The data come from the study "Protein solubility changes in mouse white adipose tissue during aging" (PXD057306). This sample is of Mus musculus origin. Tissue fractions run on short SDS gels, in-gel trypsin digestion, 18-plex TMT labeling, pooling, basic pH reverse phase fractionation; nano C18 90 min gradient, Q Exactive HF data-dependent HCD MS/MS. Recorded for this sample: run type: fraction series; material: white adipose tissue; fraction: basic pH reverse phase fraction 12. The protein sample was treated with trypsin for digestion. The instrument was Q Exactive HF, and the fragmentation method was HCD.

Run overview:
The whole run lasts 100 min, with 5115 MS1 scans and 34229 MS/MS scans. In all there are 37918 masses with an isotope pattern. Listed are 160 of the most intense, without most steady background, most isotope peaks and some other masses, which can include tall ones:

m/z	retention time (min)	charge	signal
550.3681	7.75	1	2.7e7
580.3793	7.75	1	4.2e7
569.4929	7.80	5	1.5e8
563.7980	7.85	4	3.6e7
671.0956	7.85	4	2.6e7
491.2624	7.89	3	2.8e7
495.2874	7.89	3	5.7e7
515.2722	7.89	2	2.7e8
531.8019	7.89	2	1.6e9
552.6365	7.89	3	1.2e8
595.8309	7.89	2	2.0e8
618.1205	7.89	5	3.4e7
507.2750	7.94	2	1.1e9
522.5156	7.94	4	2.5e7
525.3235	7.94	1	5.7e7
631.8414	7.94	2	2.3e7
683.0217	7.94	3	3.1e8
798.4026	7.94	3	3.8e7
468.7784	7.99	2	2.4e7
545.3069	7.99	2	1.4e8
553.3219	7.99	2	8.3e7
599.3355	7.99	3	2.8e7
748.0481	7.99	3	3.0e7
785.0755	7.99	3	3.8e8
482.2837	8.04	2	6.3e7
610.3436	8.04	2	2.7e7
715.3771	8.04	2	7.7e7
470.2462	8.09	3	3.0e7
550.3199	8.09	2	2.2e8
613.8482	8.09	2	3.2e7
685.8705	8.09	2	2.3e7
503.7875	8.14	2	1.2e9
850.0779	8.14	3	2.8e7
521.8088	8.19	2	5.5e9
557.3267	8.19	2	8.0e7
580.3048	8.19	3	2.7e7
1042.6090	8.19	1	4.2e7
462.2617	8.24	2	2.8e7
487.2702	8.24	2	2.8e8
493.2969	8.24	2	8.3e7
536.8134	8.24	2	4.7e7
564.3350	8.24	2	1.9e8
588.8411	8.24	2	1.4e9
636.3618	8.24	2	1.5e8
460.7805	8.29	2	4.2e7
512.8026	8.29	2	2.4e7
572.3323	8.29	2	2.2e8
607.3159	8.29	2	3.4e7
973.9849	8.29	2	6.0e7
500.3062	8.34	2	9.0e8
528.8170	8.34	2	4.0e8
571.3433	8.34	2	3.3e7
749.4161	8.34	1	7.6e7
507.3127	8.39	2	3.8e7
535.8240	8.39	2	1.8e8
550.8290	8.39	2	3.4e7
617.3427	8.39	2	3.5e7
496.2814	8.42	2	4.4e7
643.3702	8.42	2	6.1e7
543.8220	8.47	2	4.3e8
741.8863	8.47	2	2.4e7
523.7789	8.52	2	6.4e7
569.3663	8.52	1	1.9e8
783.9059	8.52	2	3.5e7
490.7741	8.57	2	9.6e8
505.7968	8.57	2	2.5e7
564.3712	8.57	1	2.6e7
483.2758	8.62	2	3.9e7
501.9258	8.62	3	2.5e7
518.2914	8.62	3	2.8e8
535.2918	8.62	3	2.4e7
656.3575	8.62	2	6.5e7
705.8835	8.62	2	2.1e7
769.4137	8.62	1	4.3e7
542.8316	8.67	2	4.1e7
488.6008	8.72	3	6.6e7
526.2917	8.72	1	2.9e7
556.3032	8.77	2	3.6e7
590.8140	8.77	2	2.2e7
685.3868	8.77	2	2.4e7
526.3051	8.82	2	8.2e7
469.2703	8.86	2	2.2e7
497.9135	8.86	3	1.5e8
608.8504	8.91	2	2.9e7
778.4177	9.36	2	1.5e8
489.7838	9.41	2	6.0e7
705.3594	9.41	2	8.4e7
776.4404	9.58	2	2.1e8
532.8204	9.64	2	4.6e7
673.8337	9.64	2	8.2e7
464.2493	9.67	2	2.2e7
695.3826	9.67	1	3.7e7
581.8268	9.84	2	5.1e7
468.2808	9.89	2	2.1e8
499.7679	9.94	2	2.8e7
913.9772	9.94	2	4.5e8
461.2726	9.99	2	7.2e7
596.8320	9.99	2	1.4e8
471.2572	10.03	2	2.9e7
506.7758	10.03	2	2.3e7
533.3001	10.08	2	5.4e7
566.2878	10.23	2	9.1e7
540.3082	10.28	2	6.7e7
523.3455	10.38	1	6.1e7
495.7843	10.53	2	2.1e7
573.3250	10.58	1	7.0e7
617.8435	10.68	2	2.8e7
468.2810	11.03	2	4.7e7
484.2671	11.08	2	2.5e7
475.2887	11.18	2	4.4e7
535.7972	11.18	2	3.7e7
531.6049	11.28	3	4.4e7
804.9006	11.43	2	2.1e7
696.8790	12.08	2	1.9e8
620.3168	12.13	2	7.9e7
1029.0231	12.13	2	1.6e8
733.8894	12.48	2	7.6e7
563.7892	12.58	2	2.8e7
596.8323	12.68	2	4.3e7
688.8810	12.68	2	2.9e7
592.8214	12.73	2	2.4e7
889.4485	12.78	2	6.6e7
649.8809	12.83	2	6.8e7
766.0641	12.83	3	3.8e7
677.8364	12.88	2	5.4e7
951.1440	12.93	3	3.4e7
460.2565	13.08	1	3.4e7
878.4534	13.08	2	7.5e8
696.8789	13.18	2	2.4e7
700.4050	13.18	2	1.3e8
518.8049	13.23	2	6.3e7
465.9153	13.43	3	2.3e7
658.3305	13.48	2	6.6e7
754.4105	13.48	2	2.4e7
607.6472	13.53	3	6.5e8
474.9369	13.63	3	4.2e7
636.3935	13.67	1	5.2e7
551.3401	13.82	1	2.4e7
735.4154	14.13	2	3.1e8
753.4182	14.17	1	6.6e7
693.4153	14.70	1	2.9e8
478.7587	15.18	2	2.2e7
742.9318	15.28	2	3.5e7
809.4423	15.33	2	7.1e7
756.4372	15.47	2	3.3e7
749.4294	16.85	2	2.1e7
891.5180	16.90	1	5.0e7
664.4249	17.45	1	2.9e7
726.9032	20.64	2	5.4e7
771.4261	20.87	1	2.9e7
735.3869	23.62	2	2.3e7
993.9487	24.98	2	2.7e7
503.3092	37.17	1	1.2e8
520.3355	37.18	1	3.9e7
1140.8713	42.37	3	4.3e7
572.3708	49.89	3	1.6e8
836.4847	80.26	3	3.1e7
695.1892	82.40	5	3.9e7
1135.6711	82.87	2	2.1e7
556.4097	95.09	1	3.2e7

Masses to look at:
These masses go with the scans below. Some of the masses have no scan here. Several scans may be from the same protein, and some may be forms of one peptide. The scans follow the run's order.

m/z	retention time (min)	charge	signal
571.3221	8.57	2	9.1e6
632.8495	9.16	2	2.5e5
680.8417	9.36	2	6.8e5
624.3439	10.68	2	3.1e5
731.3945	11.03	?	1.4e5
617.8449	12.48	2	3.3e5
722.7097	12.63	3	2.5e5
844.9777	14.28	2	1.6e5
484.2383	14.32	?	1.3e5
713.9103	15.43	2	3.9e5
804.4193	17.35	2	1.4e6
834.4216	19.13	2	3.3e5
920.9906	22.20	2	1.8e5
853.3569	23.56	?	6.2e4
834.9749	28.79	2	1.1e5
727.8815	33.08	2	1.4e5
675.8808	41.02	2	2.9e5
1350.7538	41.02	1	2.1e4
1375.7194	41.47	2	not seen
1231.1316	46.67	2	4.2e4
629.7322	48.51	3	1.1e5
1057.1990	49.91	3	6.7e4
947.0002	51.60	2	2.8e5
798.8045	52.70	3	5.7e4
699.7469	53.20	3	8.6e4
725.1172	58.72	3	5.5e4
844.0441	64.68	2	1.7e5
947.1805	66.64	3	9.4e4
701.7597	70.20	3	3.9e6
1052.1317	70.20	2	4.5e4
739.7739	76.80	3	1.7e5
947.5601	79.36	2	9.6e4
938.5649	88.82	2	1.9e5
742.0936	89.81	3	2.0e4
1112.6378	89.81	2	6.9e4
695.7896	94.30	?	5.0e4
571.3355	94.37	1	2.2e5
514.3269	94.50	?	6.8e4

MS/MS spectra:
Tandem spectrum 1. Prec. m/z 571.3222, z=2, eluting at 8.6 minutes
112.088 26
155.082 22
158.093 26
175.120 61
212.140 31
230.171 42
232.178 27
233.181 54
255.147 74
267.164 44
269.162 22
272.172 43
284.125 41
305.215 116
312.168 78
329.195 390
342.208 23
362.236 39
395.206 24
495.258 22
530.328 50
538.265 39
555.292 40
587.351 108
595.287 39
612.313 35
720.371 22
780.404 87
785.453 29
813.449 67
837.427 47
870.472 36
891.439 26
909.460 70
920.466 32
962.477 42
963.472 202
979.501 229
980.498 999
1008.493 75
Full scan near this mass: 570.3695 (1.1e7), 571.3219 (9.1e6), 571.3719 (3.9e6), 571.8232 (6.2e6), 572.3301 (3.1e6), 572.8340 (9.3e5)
Matched peaks:
329.20 y3
305.22 intact tag
587.35 b4
780.40 y8
312.17 y3-NH3
255.15 y2-NH3
813.45 b6
175.12 y1
530.33 b3
272.17 y2
284.13 internal PGE
555.29 y5
538.27 y5-NH3
362.24 b1
595.29 y6-NH3
870.47 b7
612.31 y6
785.45 a6
158.09 y1-NH3
112.09 imm. R-NH3
Call: [TMTpro]-GAPGEPGPR
Est. probability: 55%
Runners-up: [TMTpro]-GAPGPEGPR, 40%
These differ by one swap of neighbours.
From: Collagen alpha-3(IV) chain (Col4a3, Q9QZS0), if the peptide is right

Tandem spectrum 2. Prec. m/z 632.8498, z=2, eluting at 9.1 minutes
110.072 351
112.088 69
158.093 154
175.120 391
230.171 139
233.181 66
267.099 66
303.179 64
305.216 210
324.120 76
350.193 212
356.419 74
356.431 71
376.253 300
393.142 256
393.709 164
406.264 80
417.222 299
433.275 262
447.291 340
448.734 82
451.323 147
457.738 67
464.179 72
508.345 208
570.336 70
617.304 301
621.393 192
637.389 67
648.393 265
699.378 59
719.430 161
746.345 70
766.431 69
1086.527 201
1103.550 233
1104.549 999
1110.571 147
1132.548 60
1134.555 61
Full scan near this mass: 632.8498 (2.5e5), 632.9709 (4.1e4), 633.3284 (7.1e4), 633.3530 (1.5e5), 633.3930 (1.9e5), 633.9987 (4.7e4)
Matched peaks:
175.12 y1
617.30 y5
417.22 y3
648.39 b3
305.22 intact tag
719.43 b4
158.09 y1-NH3
406.26 b1
746.35 y6
112.09 imm. R-NH3
303.18 y2
Call: [TMTpro]-TLEAENQR
Est. probability: 99%
Runners-up: none found
From: Ciliary rootlet coiled-coil protein 2 (Crocc2, F6XLV1)
Probable second peptide in the scan: [TMTpro]-QHESQAM[Oxidation]EEGK[TMTpro], charge 3, m/z 633.33; its peaks: y1 451.32, y2 508.35, b2 570.34, y3 637.39, b3 699.38, y4 766.43, b7 1132.55

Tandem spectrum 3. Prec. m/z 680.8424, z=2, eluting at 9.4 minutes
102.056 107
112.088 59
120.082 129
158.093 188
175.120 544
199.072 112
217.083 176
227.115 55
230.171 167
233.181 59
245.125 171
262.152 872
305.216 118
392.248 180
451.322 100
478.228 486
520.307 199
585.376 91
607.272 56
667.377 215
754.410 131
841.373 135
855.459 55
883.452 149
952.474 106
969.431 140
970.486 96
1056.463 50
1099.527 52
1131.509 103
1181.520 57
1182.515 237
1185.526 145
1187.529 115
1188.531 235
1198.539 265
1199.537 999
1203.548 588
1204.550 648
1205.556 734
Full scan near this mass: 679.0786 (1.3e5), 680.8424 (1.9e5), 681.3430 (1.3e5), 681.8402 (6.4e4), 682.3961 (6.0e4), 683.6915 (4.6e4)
Matched peaks:
262.15 y2
175.12 y1
478.23 y4
667.38 b3
520.31 b2
158.09 y1-NH3
392.25 b1
217.08 internal SE
245.13 y2-NH3
883.45 b5
969.43 y8
841.37 y7
754.41 b4
120.08 imm. F
305.22 intact tag
199.07 internal SE-H2O
102.06 imm. E
952.47 b6-H2O
970.49 b6
112.09 imm. R-NH3
607.27 y5
855.46 a5
1099.53 b7
Call: [TMTpro]-SQFSESESR
Est. probability: 99%
Runners-up: none found
From: Uncharacterized protein KIAA1671 (Kiaa1671, Q8BRV5)

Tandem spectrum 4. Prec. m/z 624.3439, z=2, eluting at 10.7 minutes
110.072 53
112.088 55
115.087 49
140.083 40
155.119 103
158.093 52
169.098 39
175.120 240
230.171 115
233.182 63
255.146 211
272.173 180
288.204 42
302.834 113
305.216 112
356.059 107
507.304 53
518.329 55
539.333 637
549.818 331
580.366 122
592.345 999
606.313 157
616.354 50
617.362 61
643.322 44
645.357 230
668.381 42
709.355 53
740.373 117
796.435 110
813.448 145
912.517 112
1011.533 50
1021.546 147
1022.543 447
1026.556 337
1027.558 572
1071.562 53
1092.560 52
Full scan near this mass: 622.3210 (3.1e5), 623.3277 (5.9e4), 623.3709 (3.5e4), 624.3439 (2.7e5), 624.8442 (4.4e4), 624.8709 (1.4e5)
Matched peaks:
592.35 p-CH4SO^2
539.33 y5
175.12 y1
645.36 b3-CH4SO
255.15 y2-NH3
272.17 y2
813.45 b5-CH4SO
912.52 b6-CH4SO
305.22 intact tag
796.44 y7
112.09 imm. R-NH3
709.36 b3
158.09 y1-NH3
668.38 y6
Call: [TMTpro]-M[Oxidation]QEPAVPR
Est. probability: 99%
Runners-up: none found
From: Acyl-CoA dehydrogenase family member 10 (Acad10, Q8K370)

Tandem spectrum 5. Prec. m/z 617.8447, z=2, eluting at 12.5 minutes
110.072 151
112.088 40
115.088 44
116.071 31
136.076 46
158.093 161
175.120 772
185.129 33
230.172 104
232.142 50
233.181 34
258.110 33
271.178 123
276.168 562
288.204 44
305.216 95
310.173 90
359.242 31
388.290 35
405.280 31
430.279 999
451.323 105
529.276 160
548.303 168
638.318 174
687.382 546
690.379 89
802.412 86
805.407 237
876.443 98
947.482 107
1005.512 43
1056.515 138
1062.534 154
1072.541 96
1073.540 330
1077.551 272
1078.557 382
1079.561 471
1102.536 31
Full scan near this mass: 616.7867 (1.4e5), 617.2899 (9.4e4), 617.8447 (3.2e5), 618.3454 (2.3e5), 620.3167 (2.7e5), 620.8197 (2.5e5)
Matched peaks:
430.28 y4
175.12 y1
687.38 y7
805.41 b5
548.30 b2
158.09 y1-NH3
271.18 y2-NH3
947.48 b7
876.44 b6
305.22 intact tag
690.38 b4
802.41 y8
288.20 y2
112.09 imm. R-NH3
258.11 internal DAA
185.13 internal AL
359.24 y3
405.28 a1
Call: [TMTpro]-QDAADAALR
Est. probability: 99%
Runners-up: none found
From: Double-stranded RNA-specific adenosine deaminase (Adar, Q99MU3)

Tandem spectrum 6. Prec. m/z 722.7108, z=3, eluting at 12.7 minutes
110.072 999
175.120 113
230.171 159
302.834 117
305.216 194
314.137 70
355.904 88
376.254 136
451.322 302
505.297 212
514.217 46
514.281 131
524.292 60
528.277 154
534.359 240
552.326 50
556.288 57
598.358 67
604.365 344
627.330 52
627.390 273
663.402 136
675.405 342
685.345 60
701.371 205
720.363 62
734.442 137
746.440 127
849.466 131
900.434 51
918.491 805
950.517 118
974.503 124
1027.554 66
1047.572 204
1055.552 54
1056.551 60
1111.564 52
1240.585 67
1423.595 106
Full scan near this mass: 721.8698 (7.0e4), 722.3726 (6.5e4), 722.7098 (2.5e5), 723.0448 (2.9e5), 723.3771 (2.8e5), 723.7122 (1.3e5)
Matched peaks:
110.07 imm. H
918.49 b7
604.37 b3
675.41 b4
451.32 y1
534.36 y2-CH4SO
505.30 b2
701.37 p-CH4SO^3
1047.57 y7-CH4SO
305.22 intact tag
528.28 b8^2
734.44 y4-CH4SO
376.25 b1
663.40 y3-CH4SO
849.47 y5-CH4SO
746.44 b5
950.52 y6-CH4SO
314.14 internal PTD
598.36 y2
1027.55 a8
720.36 b12^2
1056.55 b8 iso1
524.29 y7-CH4SO^2
556.29 y7^2
1055.55 b8
627.33 b10^2
1111.56 y7
514.22 internal PTDAE
Call: [TMTpro]-AEVAAGDHPTDAEM[Oxidation]K[TMTpro]
Est. probability: 99%
Runners-up: none found
From: Peptidyl-prolyl cis-trans isomerase FKBP4 (Fkbp4, P30416)

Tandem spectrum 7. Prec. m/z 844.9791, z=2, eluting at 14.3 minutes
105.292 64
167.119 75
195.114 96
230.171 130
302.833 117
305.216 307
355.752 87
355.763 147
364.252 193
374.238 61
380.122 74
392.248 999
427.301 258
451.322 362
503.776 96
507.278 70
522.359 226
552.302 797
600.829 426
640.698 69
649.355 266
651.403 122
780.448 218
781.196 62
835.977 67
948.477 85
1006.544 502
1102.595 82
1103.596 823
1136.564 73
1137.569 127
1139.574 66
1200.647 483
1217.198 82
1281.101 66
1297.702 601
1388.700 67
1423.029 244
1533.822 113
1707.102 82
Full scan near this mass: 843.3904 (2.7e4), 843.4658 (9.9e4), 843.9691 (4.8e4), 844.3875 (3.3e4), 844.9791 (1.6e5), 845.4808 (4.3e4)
Matched peaks:
392.25 b1
1103.60 y7
552.30 y7^2
1297.70 y9
1006.54 y6
1200.65 y8
600.83 y8^2
451.32 y1
305.22 intact tag
649.36 y9^2
522.36 y2
364.25 a1
651.40 y3
503.78 y6^2
195.11 internal PP
167.12 internal PP-CO
835.98 p-H2O^2
Call: [TMTpro]-SPPPPEEEAK[TMTpro]
Est. probability: 99%
Runners-up: none found
From: Heterogeneous nuclear ribonucleoprotein U-like protein 2 (Hnrnpul2, Q00PI9)

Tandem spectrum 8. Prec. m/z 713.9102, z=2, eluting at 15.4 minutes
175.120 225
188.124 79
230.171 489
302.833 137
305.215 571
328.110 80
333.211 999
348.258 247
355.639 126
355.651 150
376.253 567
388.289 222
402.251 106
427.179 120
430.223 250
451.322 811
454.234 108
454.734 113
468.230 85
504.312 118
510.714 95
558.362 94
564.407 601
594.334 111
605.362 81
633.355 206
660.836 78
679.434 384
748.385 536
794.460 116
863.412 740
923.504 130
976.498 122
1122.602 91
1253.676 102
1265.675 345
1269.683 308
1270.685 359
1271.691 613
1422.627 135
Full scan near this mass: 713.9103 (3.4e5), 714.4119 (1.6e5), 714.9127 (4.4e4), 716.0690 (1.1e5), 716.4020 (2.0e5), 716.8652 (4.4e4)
Matched peaks:
451.32 y1
863.41 b5
564.41 y2
305.22 intact tag
376.25 b1
748.39 b4
679.43 y3
348.26 a1
633.36 b3
923.50 y5
976.50 b6
504.31 b2
794.46 y4
605.36 a3
Call: [TMTpro]-AQEDDLK[TMTpro]
Est. probability: 98%
Runners-up: none found
From: Transmembrane protein 87A (Tmem87a, Q8BXN9)

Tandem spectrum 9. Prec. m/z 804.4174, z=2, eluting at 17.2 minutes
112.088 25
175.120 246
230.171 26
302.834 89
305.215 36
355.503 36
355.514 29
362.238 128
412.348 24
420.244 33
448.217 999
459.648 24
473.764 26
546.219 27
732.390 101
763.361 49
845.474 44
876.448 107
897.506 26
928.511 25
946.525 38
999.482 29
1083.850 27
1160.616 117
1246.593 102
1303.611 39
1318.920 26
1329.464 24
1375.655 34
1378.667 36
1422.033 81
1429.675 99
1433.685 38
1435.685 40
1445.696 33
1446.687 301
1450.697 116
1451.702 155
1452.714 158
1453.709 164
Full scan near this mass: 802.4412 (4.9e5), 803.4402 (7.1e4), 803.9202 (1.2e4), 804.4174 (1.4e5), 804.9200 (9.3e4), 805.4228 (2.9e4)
Matched peaks:
448.22 y4
175.12 y1
362.24 b1
1160.62 b9
876.45 y8
1246.59 y12
732.39 b5
763.36 y7
845.47 b6
946.53 b7
305.22 intact tag
546.22 y5-NH3
928.51 b7-H2O
112.09 imm. R-NH3
Call: [TMTpro]-GPSGELTVDGSER
Est. probability: 99%
Runners-up: none found
From: Tenascin XB (Tnxb, A0A5F8MPH8)

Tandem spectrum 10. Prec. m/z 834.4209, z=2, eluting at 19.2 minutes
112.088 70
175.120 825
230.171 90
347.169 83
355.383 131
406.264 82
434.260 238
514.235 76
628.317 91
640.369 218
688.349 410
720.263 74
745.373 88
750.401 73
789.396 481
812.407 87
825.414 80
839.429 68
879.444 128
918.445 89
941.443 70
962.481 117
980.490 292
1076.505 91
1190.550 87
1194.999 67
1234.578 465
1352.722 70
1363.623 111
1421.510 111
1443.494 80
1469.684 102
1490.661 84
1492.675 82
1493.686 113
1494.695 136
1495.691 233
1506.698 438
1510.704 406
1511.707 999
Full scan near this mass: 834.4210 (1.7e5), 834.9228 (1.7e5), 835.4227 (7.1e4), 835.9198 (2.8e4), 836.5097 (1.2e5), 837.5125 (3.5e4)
Matched peaks:
175.12 y1
789.40 y7
1234.58 y12
688.35 y6
980.49 b7
434.26 b1
879.44 b6
962.48 b7-H2O
1076.51 y10
918.45 y8
347.17 y3
406.26 a1
825.41 p-H2O^2
514.24 internal PMIGD
750.40 b5
112.09 imm. R-NH3
Call: [TMTpro]-EGTGTETPMIGDR
Est. probability: 99%
Runners-up: none found
From: Peptidyl-prolyl cis-trans isomerase FKBP4 (Fkbp4, P30416)

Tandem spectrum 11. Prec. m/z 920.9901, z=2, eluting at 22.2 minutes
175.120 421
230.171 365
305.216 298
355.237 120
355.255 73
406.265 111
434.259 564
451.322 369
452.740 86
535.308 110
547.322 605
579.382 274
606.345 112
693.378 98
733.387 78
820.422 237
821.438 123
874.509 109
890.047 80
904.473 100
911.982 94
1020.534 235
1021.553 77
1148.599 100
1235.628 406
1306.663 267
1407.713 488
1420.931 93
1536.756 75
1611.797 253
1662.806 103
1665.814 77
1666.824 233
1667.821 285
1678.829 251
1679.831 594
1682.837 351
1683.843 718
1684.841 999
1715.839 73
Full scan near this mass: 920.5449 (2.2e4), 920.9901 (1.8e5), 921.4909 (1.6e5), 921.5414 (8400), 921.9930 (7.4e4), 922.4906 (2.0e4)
Matched peaks:
547.32 y5
434.26 b1
1407.71 y14
175.12 y1
1235.63 y12
305.22 intact tag
1306.66 y13
820.42 y8
1020.53 y10
821.44 b5
606.35 b3
406.27 a1
535.31 b2
1148.60 y11
904.47 b6-H2O
693.38 b4
911.98 p-H2O^2
733.39 y7
1021.55 b7
Call: [TMTpro]-ETASQTVSGEVSSVR
Est. probability: 99%
Runners-up: none found
From: Serine/threonine-protein phosphatase 4 regulatory subunit 2 (Ppp4r2, Q0VGB7)

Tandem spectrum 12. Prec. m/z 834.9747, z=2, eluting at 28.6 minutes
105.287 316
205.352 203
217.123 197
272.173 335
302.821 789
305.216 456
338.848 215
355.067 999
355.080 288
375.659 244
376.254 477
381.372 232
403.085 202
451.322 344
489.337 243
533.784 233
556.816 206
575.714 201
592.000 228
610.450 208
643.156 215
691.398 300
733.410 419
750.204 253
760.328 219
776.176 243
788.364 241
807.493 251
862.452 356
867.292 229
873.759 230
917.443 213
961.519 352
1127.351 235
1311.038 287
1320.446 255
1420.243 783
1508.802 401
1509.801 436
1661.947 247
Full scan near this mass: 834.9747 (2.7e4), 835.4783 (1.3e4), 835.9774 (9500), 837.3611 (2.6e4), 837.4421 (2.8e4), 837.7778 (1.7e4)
Matched peaks:
376.25 b1
305.22 intact tag
733.41 b4
862.45 b5
961.52 b6
451.32 y1
691.40 y3-NH3
807.49 y4
489.34 b2
Call: [TMTpro]-ALEDEVQEK[TMTpro]
Est. probability: 99%
Runners-up: none found
From: Ciliary rootlet coiled-coil protein 2 (Crocc2, F6XLV1)

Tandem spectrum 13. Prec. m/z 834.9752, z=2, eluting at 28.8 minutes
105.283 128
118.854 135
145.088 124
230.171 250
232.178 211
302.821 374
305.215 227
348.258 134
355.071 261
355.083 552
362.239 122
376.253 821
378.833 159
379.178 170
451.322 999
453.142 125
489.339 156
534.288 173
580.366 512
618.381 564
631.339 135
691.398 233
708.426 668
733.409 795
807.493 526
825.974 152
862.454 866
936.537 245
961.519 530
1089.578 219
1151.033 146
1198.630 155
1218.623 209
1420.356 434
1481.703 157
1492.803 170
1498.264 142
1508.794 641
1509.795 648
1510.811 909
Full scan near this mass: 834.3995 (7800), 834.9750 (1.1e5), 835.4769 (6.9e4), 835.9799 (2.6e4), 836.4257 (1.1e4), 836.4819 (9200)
The same precursor as scan 12 and at about the same time. The peaks in common include that scan's b1, b2, b4, b5, b6, y1 and y4.
Matched peaks:
451.32 y1
862.45 b5
376.25 b1
733.41 b4
708.43 y3
618.38 b3
961.52 b6
807.49 y4
580.37 y2
936.54 y5
691.40 y3-NH3
305.22 intact tag
1089.58 b7
1218.62 b8
489.34 b2
825.97 p-H2O^2
348.26 a1
Call: [TMTpro]-ALEDEVQEK[TMTpro]
Est. probability: 99%
Runners-up: none found
From: Ciliary rootlet coiled-coil protein 2 (Crocc2, F6XLV1)

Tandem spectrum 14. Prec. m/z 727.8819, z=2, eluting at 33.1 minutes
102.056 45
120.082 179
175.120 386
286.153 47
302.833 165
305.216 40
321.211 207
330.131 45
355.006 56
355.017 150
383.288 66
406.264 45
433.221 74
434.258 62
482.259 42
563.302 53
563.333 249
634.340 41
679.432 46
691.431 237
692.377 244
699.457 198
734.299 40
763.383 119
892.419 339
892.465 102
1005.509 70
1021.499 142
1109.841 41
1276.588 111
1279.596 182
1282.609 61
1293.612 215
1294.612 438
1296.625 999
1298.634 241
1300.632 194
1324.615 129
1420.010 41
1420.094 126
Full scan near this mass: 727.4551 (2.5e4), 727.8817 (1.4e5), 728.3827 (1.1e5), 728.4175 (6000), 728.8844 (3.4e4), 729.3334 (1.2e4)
Matched peaks:
175.12 y1
892.42 b5
563.33 y4
692.38 y5
120.08 imm. F
1021.50 y8
763.38 b4
892.47 y7
433.22 y3-NH3
1005.51 b6
434.26 b1
563.30 b2
286.15 y2-NH3
330.13 internal EAE
102.06 imm. E
406.26 a1
634.34 b3
305.22 intact tag
Call: [TMTpro]-EEAEELFQR
Est. probability: 99%
Runners-up: none found
From: Calcyphosin-like protein (Capsl, Q6P8Y1)

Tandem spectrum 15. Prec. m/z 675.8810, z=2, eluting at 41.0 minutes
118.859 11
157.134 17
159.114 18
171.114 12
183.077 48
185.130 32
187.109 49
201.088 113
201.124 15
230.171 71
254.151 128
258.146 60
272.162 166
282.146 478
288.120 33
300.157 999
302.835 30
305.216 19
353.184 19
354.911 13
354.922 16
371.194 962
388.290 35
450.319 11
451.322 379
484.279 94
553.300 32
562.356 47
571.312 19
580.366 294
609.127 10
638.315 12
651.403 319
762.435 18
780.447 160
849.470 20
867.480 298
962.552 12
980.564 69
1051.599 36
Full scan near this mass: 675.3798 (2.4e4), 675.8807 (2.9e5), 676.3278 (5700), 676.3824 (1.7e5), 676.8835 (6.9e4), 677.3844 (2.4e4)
Matched peaks:
300.16 b3
371.19 b4
282.15 b3-H2O
451.32 y1
651.40 y3
867.48 y5
580.37 y2
272.16 a3
780.45 y4
201.09 b2
484.28 b5
980.56 y6
258.15 internal SVA
187.11 internal SV
183.08 b2-H2O
562.36 y2-H2O
1051.60 y7
288.12 internal SEA
185.13 internal AL
553.30 b6-H2O
849.47 y5-H2O
571.31 b6
305.22 intact tag
353.18 b4-H2O
762.44 y4-H2O
159.11 internal SV-CO
157.13 internal AL-CO
201.12 internal LS
962.55 y6-H2O
171.11 internal VA
Call: [Acetyl]-ASVALSEAEK[TMTpro]
Est. probability: 99%
Runners-up: none found
From: Exosome complex exonuclease RRP42 (Exosc7, Q9D0M0)

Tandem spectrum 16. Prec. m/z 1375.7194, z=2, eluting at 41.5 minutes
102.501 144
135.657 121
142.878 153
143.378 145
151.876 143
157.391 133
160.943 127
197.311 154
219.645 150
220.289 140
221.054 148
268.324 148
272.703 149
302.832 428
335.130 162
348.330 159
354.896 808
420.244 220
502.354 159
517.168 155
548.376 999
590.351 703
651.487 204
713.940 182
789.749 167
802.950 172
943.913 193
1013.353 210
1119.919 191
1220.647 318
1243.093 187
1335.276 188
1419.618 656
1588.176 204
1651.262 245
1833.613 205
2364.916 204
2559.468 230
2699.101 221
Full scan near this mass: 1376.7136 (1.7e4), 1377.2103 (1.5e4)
Matched peaks:
548.38 y2
590.35 b3
1220.65 y9
420.24 b1
Call: [TMTpro]-DVAPPM[Oxidation]EEEIVPGNDTTSPK[TMTpro]
Est. probability: 60%
Runners-up: something unlisted, 40%
From: Microtubule-associated protein 4 (Map4, P27546), if the peptide is right

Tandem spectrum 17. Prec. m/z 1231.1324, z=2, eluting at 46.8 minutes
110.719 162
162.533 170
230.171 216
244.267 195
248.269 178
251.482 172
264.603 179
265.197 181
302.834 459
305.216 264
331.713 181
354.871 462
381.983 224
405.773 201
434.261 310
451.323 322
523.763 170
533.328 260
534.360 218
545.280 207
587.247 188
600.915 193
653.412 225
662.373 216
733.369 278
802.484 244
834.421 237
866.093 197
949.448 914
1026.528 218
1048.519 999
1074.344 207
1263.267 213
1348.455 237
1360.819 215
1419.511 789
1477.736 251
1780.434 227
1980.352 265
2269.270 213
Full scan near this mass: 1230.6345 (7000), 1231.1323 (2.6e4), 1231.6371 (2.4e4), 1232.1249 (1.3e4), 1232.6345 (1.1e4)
Matched peaks:
1048.52 b7
949.45 b6
451.32 y1
434.26 b1
305.22 intact tag
533.33 b2
834.42 b5
534.36 y2-CH4SO
662.37 b3
Call: [TMTpro]-EVEGDDVPESIM[Oxidation]LEM[Oxidation]K[TMTpro]
Est. probability: 90%
Runners-up: none found
From: Heterogeneous nuclear ribonucleoprotein U-like protein 2 (Hnrnpul2, Q00PI9)

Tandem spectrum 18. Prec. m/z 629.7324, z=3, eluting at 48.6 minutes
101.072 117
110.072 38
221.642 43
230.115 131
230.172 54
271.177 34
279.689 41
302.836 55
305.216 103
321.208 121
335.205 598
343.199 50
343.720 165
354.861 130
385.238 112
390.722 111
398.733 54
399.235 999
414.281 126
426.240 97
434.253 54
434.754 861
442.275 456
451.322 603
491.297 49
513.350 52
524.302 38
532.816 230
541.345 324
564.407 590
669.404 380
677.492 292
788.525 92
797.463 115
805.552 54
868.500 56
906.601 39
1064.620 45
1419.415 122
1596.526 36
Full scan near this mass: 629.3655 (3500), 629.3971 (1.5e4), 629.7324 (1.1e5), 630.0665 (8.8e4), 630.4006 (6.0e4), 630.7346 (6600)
Matched peaks:
399.24 b4^2
434.75 b5^2
451.32 y1
335.21 b3^2
564.41 y2
442.28 b1
669.40 b3
541.35 b2
677.49 y3
532.82 b7-H2O^2
230.12 internal TQ
414.28 a1
101.07 imm. Q
797.46 b4
390.72 b4-NH3^2
305.22 intact tag
426.24 b5-NH3^2
788.53 y4-NH3
868.50 b5
805.55 y4
513.35 a2
343.20 internal LTQ
491.30 b6^2
1064.62 b7-H2O
221.64 b1^2
906.60 y5
110.07 imm. H
271.18 b2^2
Call: [TMTpro]-HVQQALTQLLK[TMTpro]
Est. probability: 99%
Runners-up: none found
From: Complement component C1q receptor (Cd93, O89103)

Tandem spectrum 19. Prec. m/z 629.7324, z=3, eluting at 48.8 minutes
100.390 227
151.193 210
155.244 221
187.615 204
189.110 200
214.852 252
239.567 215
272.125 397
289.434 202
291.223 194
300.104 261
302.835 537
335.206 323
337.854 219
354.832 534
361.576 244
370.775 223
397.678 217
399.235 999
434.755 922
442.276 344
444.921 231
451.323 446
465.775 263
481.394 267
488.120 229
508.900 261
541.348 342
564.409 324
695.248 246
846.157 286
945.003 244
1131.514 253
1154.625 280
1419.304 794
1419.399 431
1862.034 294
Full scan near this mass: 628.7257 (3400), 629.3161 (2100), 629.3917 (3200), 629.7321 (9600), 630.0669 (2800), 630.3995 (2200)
The same precursor as scan 18 and at about the same time. The peaks in common include scan 18's b1, b2, b3^2, b4^2, b5^2, y1 and y2.
Matched peaks:
399.24 b4^2
434.76 b5^2
451.32 y1
442.28 b1
541.35 b2
564.41 y2
335.21 b3^2
Call: [TMTpro]-HVQQALTQLLK[TMTpro]
Est. probability: 99%
Runners-up: none found
From: Complement component C1q receptor (Cd93, O89103)

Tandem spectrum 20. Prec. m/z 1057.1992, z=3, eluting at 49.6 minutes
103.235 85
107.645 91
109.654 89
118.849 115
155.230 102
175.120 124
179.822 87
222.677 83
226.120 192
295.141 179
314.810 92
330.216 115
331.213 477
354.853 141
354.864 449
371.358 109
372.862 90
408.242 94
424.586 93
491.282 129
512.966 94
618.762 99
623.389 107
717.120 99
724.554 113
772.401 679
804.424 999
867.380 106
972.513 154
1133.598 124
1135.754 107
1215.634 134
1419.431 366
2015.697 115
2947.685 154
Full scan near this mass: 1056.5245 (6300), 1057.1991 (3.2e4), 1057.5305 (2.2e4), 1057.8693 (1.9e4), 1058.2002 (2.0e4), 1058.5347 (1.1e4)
Matched peaks:
804.42 b5
772.40 y7
972.51 y9
1215.63 b9
491.28 b2
175.12 y1
Call: [TMTpro]-DAQGQPQSVPIEGDENEVTVPGLESNR
Est. probability: 60%
Runners-up: something unlisted, 40%
From: Tenascin XB (Tnxb, A0A5F8MPH8), if the peptide is right

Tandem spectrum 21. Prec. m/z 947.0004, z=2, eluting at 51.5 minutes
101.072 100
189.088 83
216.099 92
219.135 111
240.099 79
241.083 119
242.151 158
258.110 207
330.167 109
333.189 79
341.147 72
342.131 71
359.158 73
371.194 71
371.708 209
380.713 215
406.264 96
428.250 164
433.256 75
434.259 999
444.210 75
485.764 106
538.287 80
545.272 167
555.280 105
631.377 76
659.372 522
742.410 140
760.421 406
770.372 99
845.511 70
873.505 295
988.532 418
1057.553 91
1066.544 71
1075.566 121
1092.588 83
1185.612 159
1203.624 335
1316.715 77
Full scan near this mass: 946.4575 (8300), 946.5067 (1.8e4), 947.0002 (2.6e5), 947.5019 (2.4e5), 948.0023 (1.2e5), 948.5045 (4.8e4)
Matched peaks:
434.26 b1
659.37 b3
988.53 b6
760.42 b4
1203.62 b8
873.51 b5
258.11 internal QE
1185.61 b8-H2O
242.15 internal QI
742.41 b4-H2O
1075.57 b7
219.14 y2
330.17 internal TLD
555.28 internal PQTLD
101.07 imm. Q
406.26 a1
216.10 internal SQ
1057.55 b7-H2O
189.09 internal TS
240.10 internal QE-H2O
1316.72 b9
631.38 a3
444.21 internal LDSQ
359.16 internal QET
341.15 internal QET-H2O
371.19 internal IQE
845.51 a5
Call: [TMTpro]-EPQTLDSQIQETSI
Est. probability: 99%
Runners-up: none found
From: Microtubule-associated protein 4 (Map4, P27546)

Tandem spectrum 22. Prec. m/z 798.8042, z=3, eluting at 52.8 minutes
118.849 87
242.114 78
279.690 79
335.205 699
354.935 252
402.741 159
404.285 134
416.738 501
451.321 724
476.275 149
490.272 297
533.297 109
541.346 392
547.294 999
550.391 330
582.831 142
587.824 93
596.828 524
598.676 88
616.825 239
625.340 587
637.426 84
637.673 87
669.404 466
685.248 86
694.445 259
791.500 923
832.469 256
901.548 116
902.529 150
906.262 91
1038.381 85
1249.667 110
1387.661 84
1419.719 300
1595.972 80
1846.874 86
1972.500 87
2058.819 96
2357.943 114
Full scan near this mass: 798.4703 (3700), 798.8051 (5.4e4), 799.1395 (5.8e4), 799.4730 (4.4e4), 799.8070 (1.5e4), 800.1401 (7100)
Matched peaks:
547.29 b6^2
791.50 y5
451.32 y1
335.21 b3^2
625.34 b8^2
596.83 b7^2
416.74 b4^2
669.40 b3
541.35 b2
550.39 y2
490.27 b5^2
694.45 y4
832.47 b4
616.83 b8-NH3^2
902.53 y6-NH3
404.29 b1
901.55 y6-H2O
1249.67 b8
587.82 b7-H2O^2
637.43 y3
242.11 internal PGS
Call: [TMTpro]-VHQYFNVGLIQPGSVK[TMTpro]
Est. probability: 99%
Runners-up: none found
From: Complement C3 (C3, P01027)

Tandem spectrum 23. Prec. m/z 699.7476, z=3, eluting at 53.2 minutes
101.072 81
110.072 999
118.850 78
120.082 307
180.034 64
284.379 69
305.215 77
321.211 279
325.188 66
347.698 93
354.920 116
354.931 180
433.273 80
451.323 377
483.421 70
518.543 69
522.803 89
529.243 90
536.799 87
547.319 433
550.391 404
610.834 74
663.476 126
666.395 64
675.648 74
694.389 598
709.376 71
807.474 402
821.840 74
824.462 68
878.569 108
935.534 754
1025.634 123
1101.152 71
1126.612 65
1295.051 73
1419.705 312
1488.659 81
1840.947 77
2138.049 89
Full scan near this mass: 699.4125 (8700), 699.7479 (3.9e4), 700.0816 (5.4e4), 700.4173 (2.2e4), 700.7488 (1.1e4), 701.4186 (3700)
Matched peaks:
110.07 imm. H
935.53 b5
694.39 b3
547.32 b2
550.39 y2
807.47 b4
451.32 y1
120.08 imm. F
663.48 y3
1025.63 y6
878.57 y5
536.80 b6^2
101.07 imm. Q
433.27 b1
305.22 intact tag
824.46 y11-NH3^2
666.40 a3
Call: [TMTpro]-QNFIQHFSQIVK[TMTpro]
Est. probability: 99%
Runners-up: none found
From: Farnesyl pyrophosphate synthase (Fdps, Q920E5)

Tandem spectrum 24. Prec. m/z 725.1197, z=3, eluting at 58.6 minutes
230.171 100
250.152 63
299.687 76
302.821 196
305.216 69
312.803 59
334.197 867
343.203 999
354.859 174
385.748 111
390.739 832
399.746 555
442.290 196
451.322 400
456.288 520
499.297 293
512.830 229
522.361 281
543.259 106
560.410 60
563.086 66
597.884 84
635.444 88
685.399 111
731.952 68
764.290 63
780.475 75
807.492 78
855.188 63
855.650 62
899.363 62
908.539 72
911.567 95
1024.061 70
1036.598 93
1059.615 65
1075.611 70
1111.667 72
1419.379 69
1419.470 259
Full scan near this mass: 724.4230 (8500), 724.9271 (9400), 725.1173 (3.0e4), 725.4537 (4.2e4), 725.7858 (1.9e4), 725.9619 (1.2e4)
Matched peaks:
343.20 b4^2
334.20 b4-H2O^2
390.74 b5-H2O^2
399.75 b5^2
456.29 b6^2
451.32 y1
499.30 b2
522.36 y2
512.83 b7^2
685.40 b4
911.57 b6
1036.60 y8
635.44 y3
597.88 b9^2
807.49 y5
299.69 b3^2
780.48 b5-H2O
908.54 y6
305.22 intact tag
250.15 b2^2
Call: [TMTpro]-GHVSIILLGATGDLAK[TMTpro]
Est. probability: 99%
Runners-up: none found
From: GDH/6PGL endoplasmic bifunctional protein (H6pd, Q8CFX1)

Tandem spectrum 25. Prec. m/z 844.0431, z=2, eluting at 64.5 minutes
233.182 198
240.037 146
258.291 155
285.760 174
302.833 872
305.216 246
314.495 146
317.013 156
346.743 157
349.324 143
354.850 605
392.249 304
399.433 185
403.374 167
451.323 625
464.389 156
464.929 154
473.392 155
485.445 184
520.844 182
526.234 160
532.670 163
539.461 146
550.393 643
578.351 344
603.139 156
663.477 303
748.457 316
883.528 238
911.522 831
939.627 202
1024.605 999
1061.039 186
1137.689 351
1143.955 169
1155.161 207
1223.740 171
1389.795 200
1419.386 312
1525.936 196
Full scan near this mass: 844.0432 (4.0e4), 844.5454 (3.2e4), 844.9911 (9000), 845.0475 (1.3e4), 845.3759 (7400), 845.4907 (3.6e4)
Matched peaks:
1024.61 b7
911.52 b6
550.39 y2
451.32 y1
1137.69 b8
578.35 b3
748.46 b5
392.25 b1
663.48 y3
305.22 intact tag
883.53 a6
939.63 y5
Call: [TMTpro]-SVSIGYLLVK[TMTpro]
Est. probability: 99%
Runners-up: none found
From: Collagen alpha-2(IV) chain (Col4a2, P08122)

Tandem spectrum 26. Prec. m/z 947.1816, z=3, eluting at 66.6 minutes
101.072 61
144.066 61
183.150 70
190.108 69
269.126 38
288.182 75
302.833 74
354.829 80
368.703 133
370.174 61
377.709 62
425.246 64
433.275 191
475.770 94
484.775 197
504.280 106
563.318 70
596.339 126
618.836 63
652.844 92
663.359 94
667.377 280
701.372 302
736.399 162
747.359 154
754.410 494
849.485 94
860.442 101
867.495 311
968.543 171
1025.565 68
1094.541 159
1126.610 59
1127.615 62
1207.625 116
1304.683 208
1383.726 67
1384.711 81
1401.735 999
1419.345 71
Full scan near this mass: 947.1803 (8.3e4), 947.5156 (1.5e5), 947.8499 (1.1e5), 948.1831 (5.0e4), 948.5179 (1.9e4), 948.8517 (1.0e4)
Matched peaks:
1401.74 y12
754.41 b4
867.50 b5
701.37 y12^2
667.38 b3
1304.68 y11
433.28 b1
968.54 b6
736.40 b4-H2O
1094.54 y9
747.36 y6
596.34 b2
1207.63 y10
860.44 y7
849.49 b5-H2O
652.84 y11^2
1384.71 y12-NH3
1025.57 b7
1383.73 y12-H2O
1127.62 b8 iso1
101.07 imm. Q
1126.61 b8
Call: [TMTpro]-QYASLTGTQALPPLFSLGYHQSR
Est. probability: 99%
Runners-up: none found
From: Neutral alpha-glucosidase AB (Ganab, Q8BHN3)

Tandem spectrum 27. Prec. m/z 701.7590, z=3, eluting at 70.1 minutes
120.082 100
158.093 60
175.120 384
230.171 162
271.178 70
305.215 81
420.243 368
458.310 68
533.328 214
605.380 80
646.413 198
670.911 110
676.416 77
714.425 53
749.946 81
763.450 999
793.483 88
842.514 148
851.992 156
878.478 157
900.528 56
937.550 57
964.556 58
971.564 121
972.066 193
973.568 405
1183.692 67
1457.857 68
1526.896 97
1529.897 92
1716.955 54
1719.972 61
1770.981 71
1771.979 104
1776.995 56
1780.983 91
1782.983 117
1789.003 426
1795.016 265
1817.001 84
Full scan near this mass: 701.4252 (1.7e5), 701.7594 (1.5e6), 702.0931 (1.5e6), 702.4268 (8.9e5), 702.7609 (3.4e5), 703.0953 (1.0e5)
Matched peaks:
763.45 y7
175.12 y1
420.24 b1
533.33 b2
646.41 b3
878.48 y8
851.99 b10^2
842.51 y12^2
670.91 b6^2
120.08 imm. F
793.48 b4
749.95 b8^2
305.22 intact tag
605.38 y5
676.42 y6
271.18 y2-NH3
458.31 y4
1457.86 y10
158.09 y1-NH3
714.43 b7^2
Call: [TMTpro]-DLLFK[TMTpro]DSAFGLLR
Est. probability: 99%
Runners-up: none found
From: Serotransferrin (Tf, Q921I1)

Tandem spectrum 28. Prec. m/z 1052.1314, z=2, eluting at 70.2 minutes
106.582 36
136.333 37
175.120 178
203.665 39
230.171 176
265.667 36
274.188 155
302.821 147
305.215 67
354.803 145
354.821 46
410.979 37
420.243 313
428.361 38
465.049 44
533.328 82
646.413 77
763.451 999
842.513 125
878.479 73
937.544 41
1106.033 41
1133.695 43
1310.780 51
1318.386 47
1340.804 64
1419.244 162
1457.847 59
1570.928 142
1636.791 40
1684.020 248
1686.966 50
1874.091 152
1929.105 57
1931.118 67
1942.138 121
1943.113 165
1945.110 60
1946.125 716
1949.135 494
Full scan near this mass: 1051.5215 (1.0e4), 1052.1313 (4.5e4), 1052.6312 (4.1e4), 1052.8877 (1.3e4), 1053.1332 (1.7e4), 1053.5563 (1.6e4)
Same neutral mass as scan 27, in a different charge state and at about the same time. The peaks in common include that scan's b1, b2, b3, y1, y7, y8, y10 and y12^2.
Matched peaks:
763.45 y7
420.24 b1
1684.02 y12
175.12 y1
1570.93 y11
842.51 y12^2
533.33 b2
646.41 b3
878.48 y8
305.22 intact tag
1340.80 b6
1457.85 y10
1310.78 y9
Call: [TMTpro]-DLLFK[TMTpro]DSAFGLLR
Est. probability: 99%
Runners-up: none found
From: Serotransferrin (Tf, Q921I1)

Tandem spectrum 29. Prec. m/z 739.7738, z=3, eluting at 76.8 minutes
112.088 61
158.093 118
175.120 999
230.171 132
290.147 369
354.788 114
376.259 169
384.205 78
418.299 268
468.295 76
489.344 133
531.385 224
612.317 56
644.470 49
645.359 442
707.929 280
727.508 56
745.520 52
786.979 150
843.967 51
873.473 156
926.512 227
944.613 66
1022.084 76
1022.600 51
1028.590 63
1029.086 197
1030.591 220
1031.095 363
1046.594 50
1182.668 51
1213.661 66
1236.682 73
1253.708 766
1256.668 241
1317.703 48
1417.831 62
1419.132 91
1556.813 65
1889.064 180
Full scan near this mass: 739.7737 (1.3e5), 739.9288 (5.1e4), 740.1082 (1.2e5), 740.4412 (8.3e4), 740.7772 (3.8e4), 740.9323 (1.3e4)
Matched peaks:
175.12 y1
645.36 y5
290.15 y2
418.30 b1
1256.67 y10-NH3
531.39 b2
873.47 y7
786.98 b11^2
158.09 y1-NH3
944.61 b6
1556.81 y13-NH3
112.09 imm. R-NH3
727.51 b4-H2O
745.52 b4
843.97 y14^2
644.47 b3
Call: [TMTpro]-IILTAQPFRLDLLEDR
Est. probability: 99%
Runners-up: none found
From: Neutral alpha-glucosidase AB (Ganab, Q8BHN3)

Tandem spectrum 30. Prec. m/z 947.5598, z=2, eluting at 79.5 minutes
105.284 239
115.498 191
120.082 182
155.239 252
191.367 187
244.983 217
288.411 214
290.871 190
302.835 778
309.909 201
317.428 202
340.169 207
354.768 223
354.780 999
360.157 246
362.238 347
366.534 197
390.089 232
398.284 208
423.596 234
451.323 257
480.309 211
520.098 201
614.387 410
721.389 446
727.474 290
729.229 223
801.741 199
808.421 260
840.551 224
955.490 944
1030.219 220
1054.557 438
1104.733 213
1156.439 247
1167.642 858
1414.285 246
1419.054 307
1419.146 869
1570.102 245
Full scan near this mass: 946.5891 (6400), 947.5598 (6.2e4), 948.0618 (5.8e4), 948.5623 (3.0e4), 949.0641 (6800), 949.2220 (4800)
Matched peaks:
955.49 b6
1167.64 b8
721.39 b4
1054.56 b7
614.39 y2
362.24 b1
727.47 y3
808.42 b5
451.32 y1
360.16 internal PFD
840.55 y4
120.08 imm. F
Call: [TMTpro]-GPFDSFVILYK[TMTpro]
Est. probability: 99%
Runners-up: none found
From: Tenascin XB (Tnxb, A0A5F8MPH8)

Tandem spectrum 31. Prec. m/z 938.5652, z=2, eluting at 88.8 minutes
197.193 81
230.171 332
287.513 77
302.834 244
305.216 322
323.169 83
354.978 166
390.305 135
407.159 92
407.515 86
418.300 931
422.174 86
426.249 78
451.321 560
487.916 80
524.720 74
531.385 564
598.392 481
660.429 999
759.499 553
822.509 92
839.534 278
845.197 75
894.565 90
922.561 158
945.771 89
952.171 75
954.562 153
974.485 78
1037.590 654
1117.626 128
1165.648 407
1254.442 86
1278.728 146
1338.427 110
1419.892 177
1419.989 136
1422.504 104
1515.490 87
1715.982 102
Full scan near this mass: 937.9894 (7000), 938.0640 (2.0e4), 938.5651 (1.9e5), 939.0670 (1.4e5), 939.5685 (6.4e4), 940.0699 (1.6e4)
Matched peaks:
660.43 b3
418.30 b1
1037.59 b6
531.39 b2
451.32 y1
759.50 b4
598.39 y2
1165.65 b7
305.22 intact tag
839.53 y4
922.56 b5
954.56 y5
1278.73 b8
390.31 a1
1117.63 y6
822.51 y4-NH3
407.16 internal YDQ
894.57 a5
Call: [TMTpro]-LLEVYDQLFK[TMTpro]
Est. probability: 99%
Runners-up: none found
From: Nuclear pore complex protein Nup155 (Nup155, Q99P88)

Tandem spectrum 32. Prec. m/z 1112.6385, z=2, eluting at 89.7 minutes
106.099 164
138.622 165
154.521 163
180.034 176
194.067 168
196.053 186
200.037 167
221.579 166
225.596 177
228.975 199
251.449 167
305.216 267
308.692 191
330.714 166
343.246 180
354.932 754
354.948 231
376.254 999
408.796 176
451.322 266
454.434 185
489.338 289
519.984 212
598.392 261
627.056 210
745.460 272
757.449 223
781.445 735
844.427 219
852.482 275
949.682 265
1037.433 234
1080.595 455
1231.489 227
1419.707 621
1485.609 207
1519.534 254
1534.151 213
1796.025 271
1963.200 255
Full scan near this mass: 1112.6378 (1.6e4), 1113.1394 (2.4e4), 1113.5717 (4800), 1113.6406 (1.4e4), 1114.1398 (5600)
Matched peaks:
376.25 b1
781.45 b4
1080.60 b7
489.34 b2
852.48 b5
745.46 y3
305.22 intact tag
451.32 y1
598.39 y2
Call: [TMTpro]-ALYEALDLQSAFFK[TMTpro]
Est. probability: 99%
Runners-up: none found
From: Farnesyl pyrophosphate synthase (Fdps, Q920E5)

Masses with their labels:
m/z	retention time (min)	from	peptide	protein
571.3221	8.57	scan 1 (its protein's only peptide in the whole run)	[TMTpro]-GAPGEPGPR (uncertain)	Col4a3, if the peptide is right (rests on one peptide)
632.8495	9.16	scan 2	[TMTpro]-TLEAENQR	Crocc2
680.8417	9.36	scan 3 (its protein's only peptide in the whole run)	[TMTpro]-SQFSESESR	Kiaa1671 (rests on one peptide)
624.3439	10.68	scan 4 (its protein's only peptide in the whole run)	[TMTpro]-M[Oxidation]QEPAVPR	Acad10 (rests on one peptide)
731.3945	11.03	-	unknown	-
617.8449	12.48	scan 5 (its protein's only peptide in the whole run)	[TMTpro]-QDAADAALR	Adar (rests on one peptide)
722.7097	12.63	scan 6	[TMTpro]-AEVAAGDHPTDAEM[Oxidation]K[TMTpro]	Fkbp4
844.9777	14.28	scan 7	[TMTpro]-SPPPPEEEAK[TMTpro]	Hnrnpul2
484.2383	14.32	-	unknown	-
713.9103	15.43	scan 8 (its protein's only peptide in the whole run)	[TMTpro]-AQEDDLK[TMTpro]	Tmem87a (rests on one peptide)
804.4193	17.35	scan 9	[TMTpro]-GPSGELTVDGSER	Tnxb
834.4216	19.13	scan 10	[TMTpro]-EGTGTETPMIGDR	Fkbp4
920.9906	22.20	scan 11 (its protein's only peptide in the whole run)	[TMTpro]-ETASQTVSGEVSSVR	Ppp4r2 (rests on one peptide)
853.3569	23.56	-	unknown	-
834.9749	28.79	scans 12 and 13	[TMTpro]-ALEDEVQEK[TMTpro]	Crocc2
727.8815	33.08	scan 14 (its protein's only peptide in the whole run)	[TMTpro]-EEAEELFQR	Capsl (rests on one peptide)
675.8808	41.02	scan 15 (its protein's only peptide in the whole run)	[Acetyl]-ASVALSEAEK[TMTpro]	Exosc7 (rests on one peptide)
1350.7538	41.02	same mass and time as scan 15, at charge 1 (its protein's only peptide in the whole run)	[Acetyl]-ASVALSEAEK[TMTpro]	Exosc7 (rests on one peptide)
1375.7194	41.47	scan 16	[TMTpro]-DVAPPM[Oxidation]EEEIVPGNDTTSPK[TMTpro] (uncertain)	Map4, if the peptide is right
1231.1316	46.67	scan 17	[TMTpro]-EVEGDDVPESIM[Oxidation]LEM[Oxidation]K[TMTpro]	Hnrnpul2
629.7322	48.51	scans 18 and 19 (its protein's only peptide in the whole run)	[TMTpro]-HVQQALTQLLK[TMTpro]	Cd93 (rests on one peptide)
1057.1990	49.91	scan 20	[TMTpro]-DAQGQPQSVPIEGDENEVTVPGLESNR (uncertain)	Tnxb, if the peptide is right
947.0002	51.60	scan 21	[TMTpro]-EPQTLDSQIQETSI	Map4
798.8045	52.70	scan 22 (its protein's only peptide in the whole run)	[TMTpro]-VHQYFNVGLIQPGSVK[TMTpro]	C3 (rests on one peptide)
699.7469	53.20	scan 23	[TMTpro]-QNFIQHFSQIVK[TMTpro]	Fdps
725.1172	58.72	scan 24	[TMTpro]-GHVSIILLGATGDLAK[TMTpro]	H6pd
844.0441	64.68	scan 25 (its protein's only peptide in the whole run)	[TMTpro]-SVSIGYLLVK[TMTpro]	Col4a2 (rests on one peptide)
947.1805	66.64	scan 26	[TMTpro]-QYASLTGTQALPPLFSLGYHQSR	Ganab
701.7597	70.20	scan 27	[TMTpro]-DLLFK[TMTpro]DSAFGLLR	Tf
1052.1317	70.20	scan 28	[TMTpro]-DLLFK[TMTpro]DSAFGLLR	Tf
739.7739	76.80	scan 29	[TMTpro]-IILTAQPFRLDLLEDR	Ganab
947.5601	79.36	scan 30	[TMTpro]-GPFDSFVILYK[TMTpro]	Tnxb
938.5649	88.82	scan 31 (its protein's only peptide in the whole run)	[TMTpro]-LLEVYDQLFK[TMTpro]	Nup155 (rests on one peptide)
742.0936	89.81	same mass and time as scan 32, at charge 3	[TMTpro]-ALYEALDLQSAFFK[TMTpro]	Fdps
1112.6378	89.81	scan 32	[TMTpro]-ALYEALDLQSAFFK[TMTpro]	Fdps
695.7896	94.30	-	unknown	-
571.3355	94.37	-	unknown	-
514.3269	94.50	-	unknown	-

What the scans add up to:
- Scans 2, 12 and 13: 2 peptides of Ciliary rootlet coiled-coil protein 2 (Crocc2, F6XLV1). These scans cover residues 1094-1102 and 1181-1188 of its 1638 residues.
- Scans 6 and 10: 2 peptides of Peptidyl-prolyl cis-trans isomerase FKBP4 (Fkbp4, P30416). These scans cover residues 40-52 and 427-441 of its 458 residues.
- Scans 7 and 17: 2 peptides of Heterogeneous nuclear ribonucleoprotein U-like protein 2 (Hnrnpul2, Q00PI9). These scans cover residues 226-235 and 576-591 of its 745 residues.
- Scans 9 and 30: 2 peptides of Tenascin XB (Tnxb, A0A5F8MPH8). These scans cover residues 1103-1115 and 1509-1519 of its 4356 residues. Scan 20 may belong here too.
- Scans 23 and 32: 2 peptides of Farnesyl pyrophosphate synthase (Fdps, Q920E5). These scans cover residues 15-26 and 303-316 of its 353 residues.
- Scans 26 and 29: 2 peptides of Neutral alpha-glucosidase AB (Ganab, Q8BHN3). These scans cover residues 149-164 and 378-400 of its 944 residues.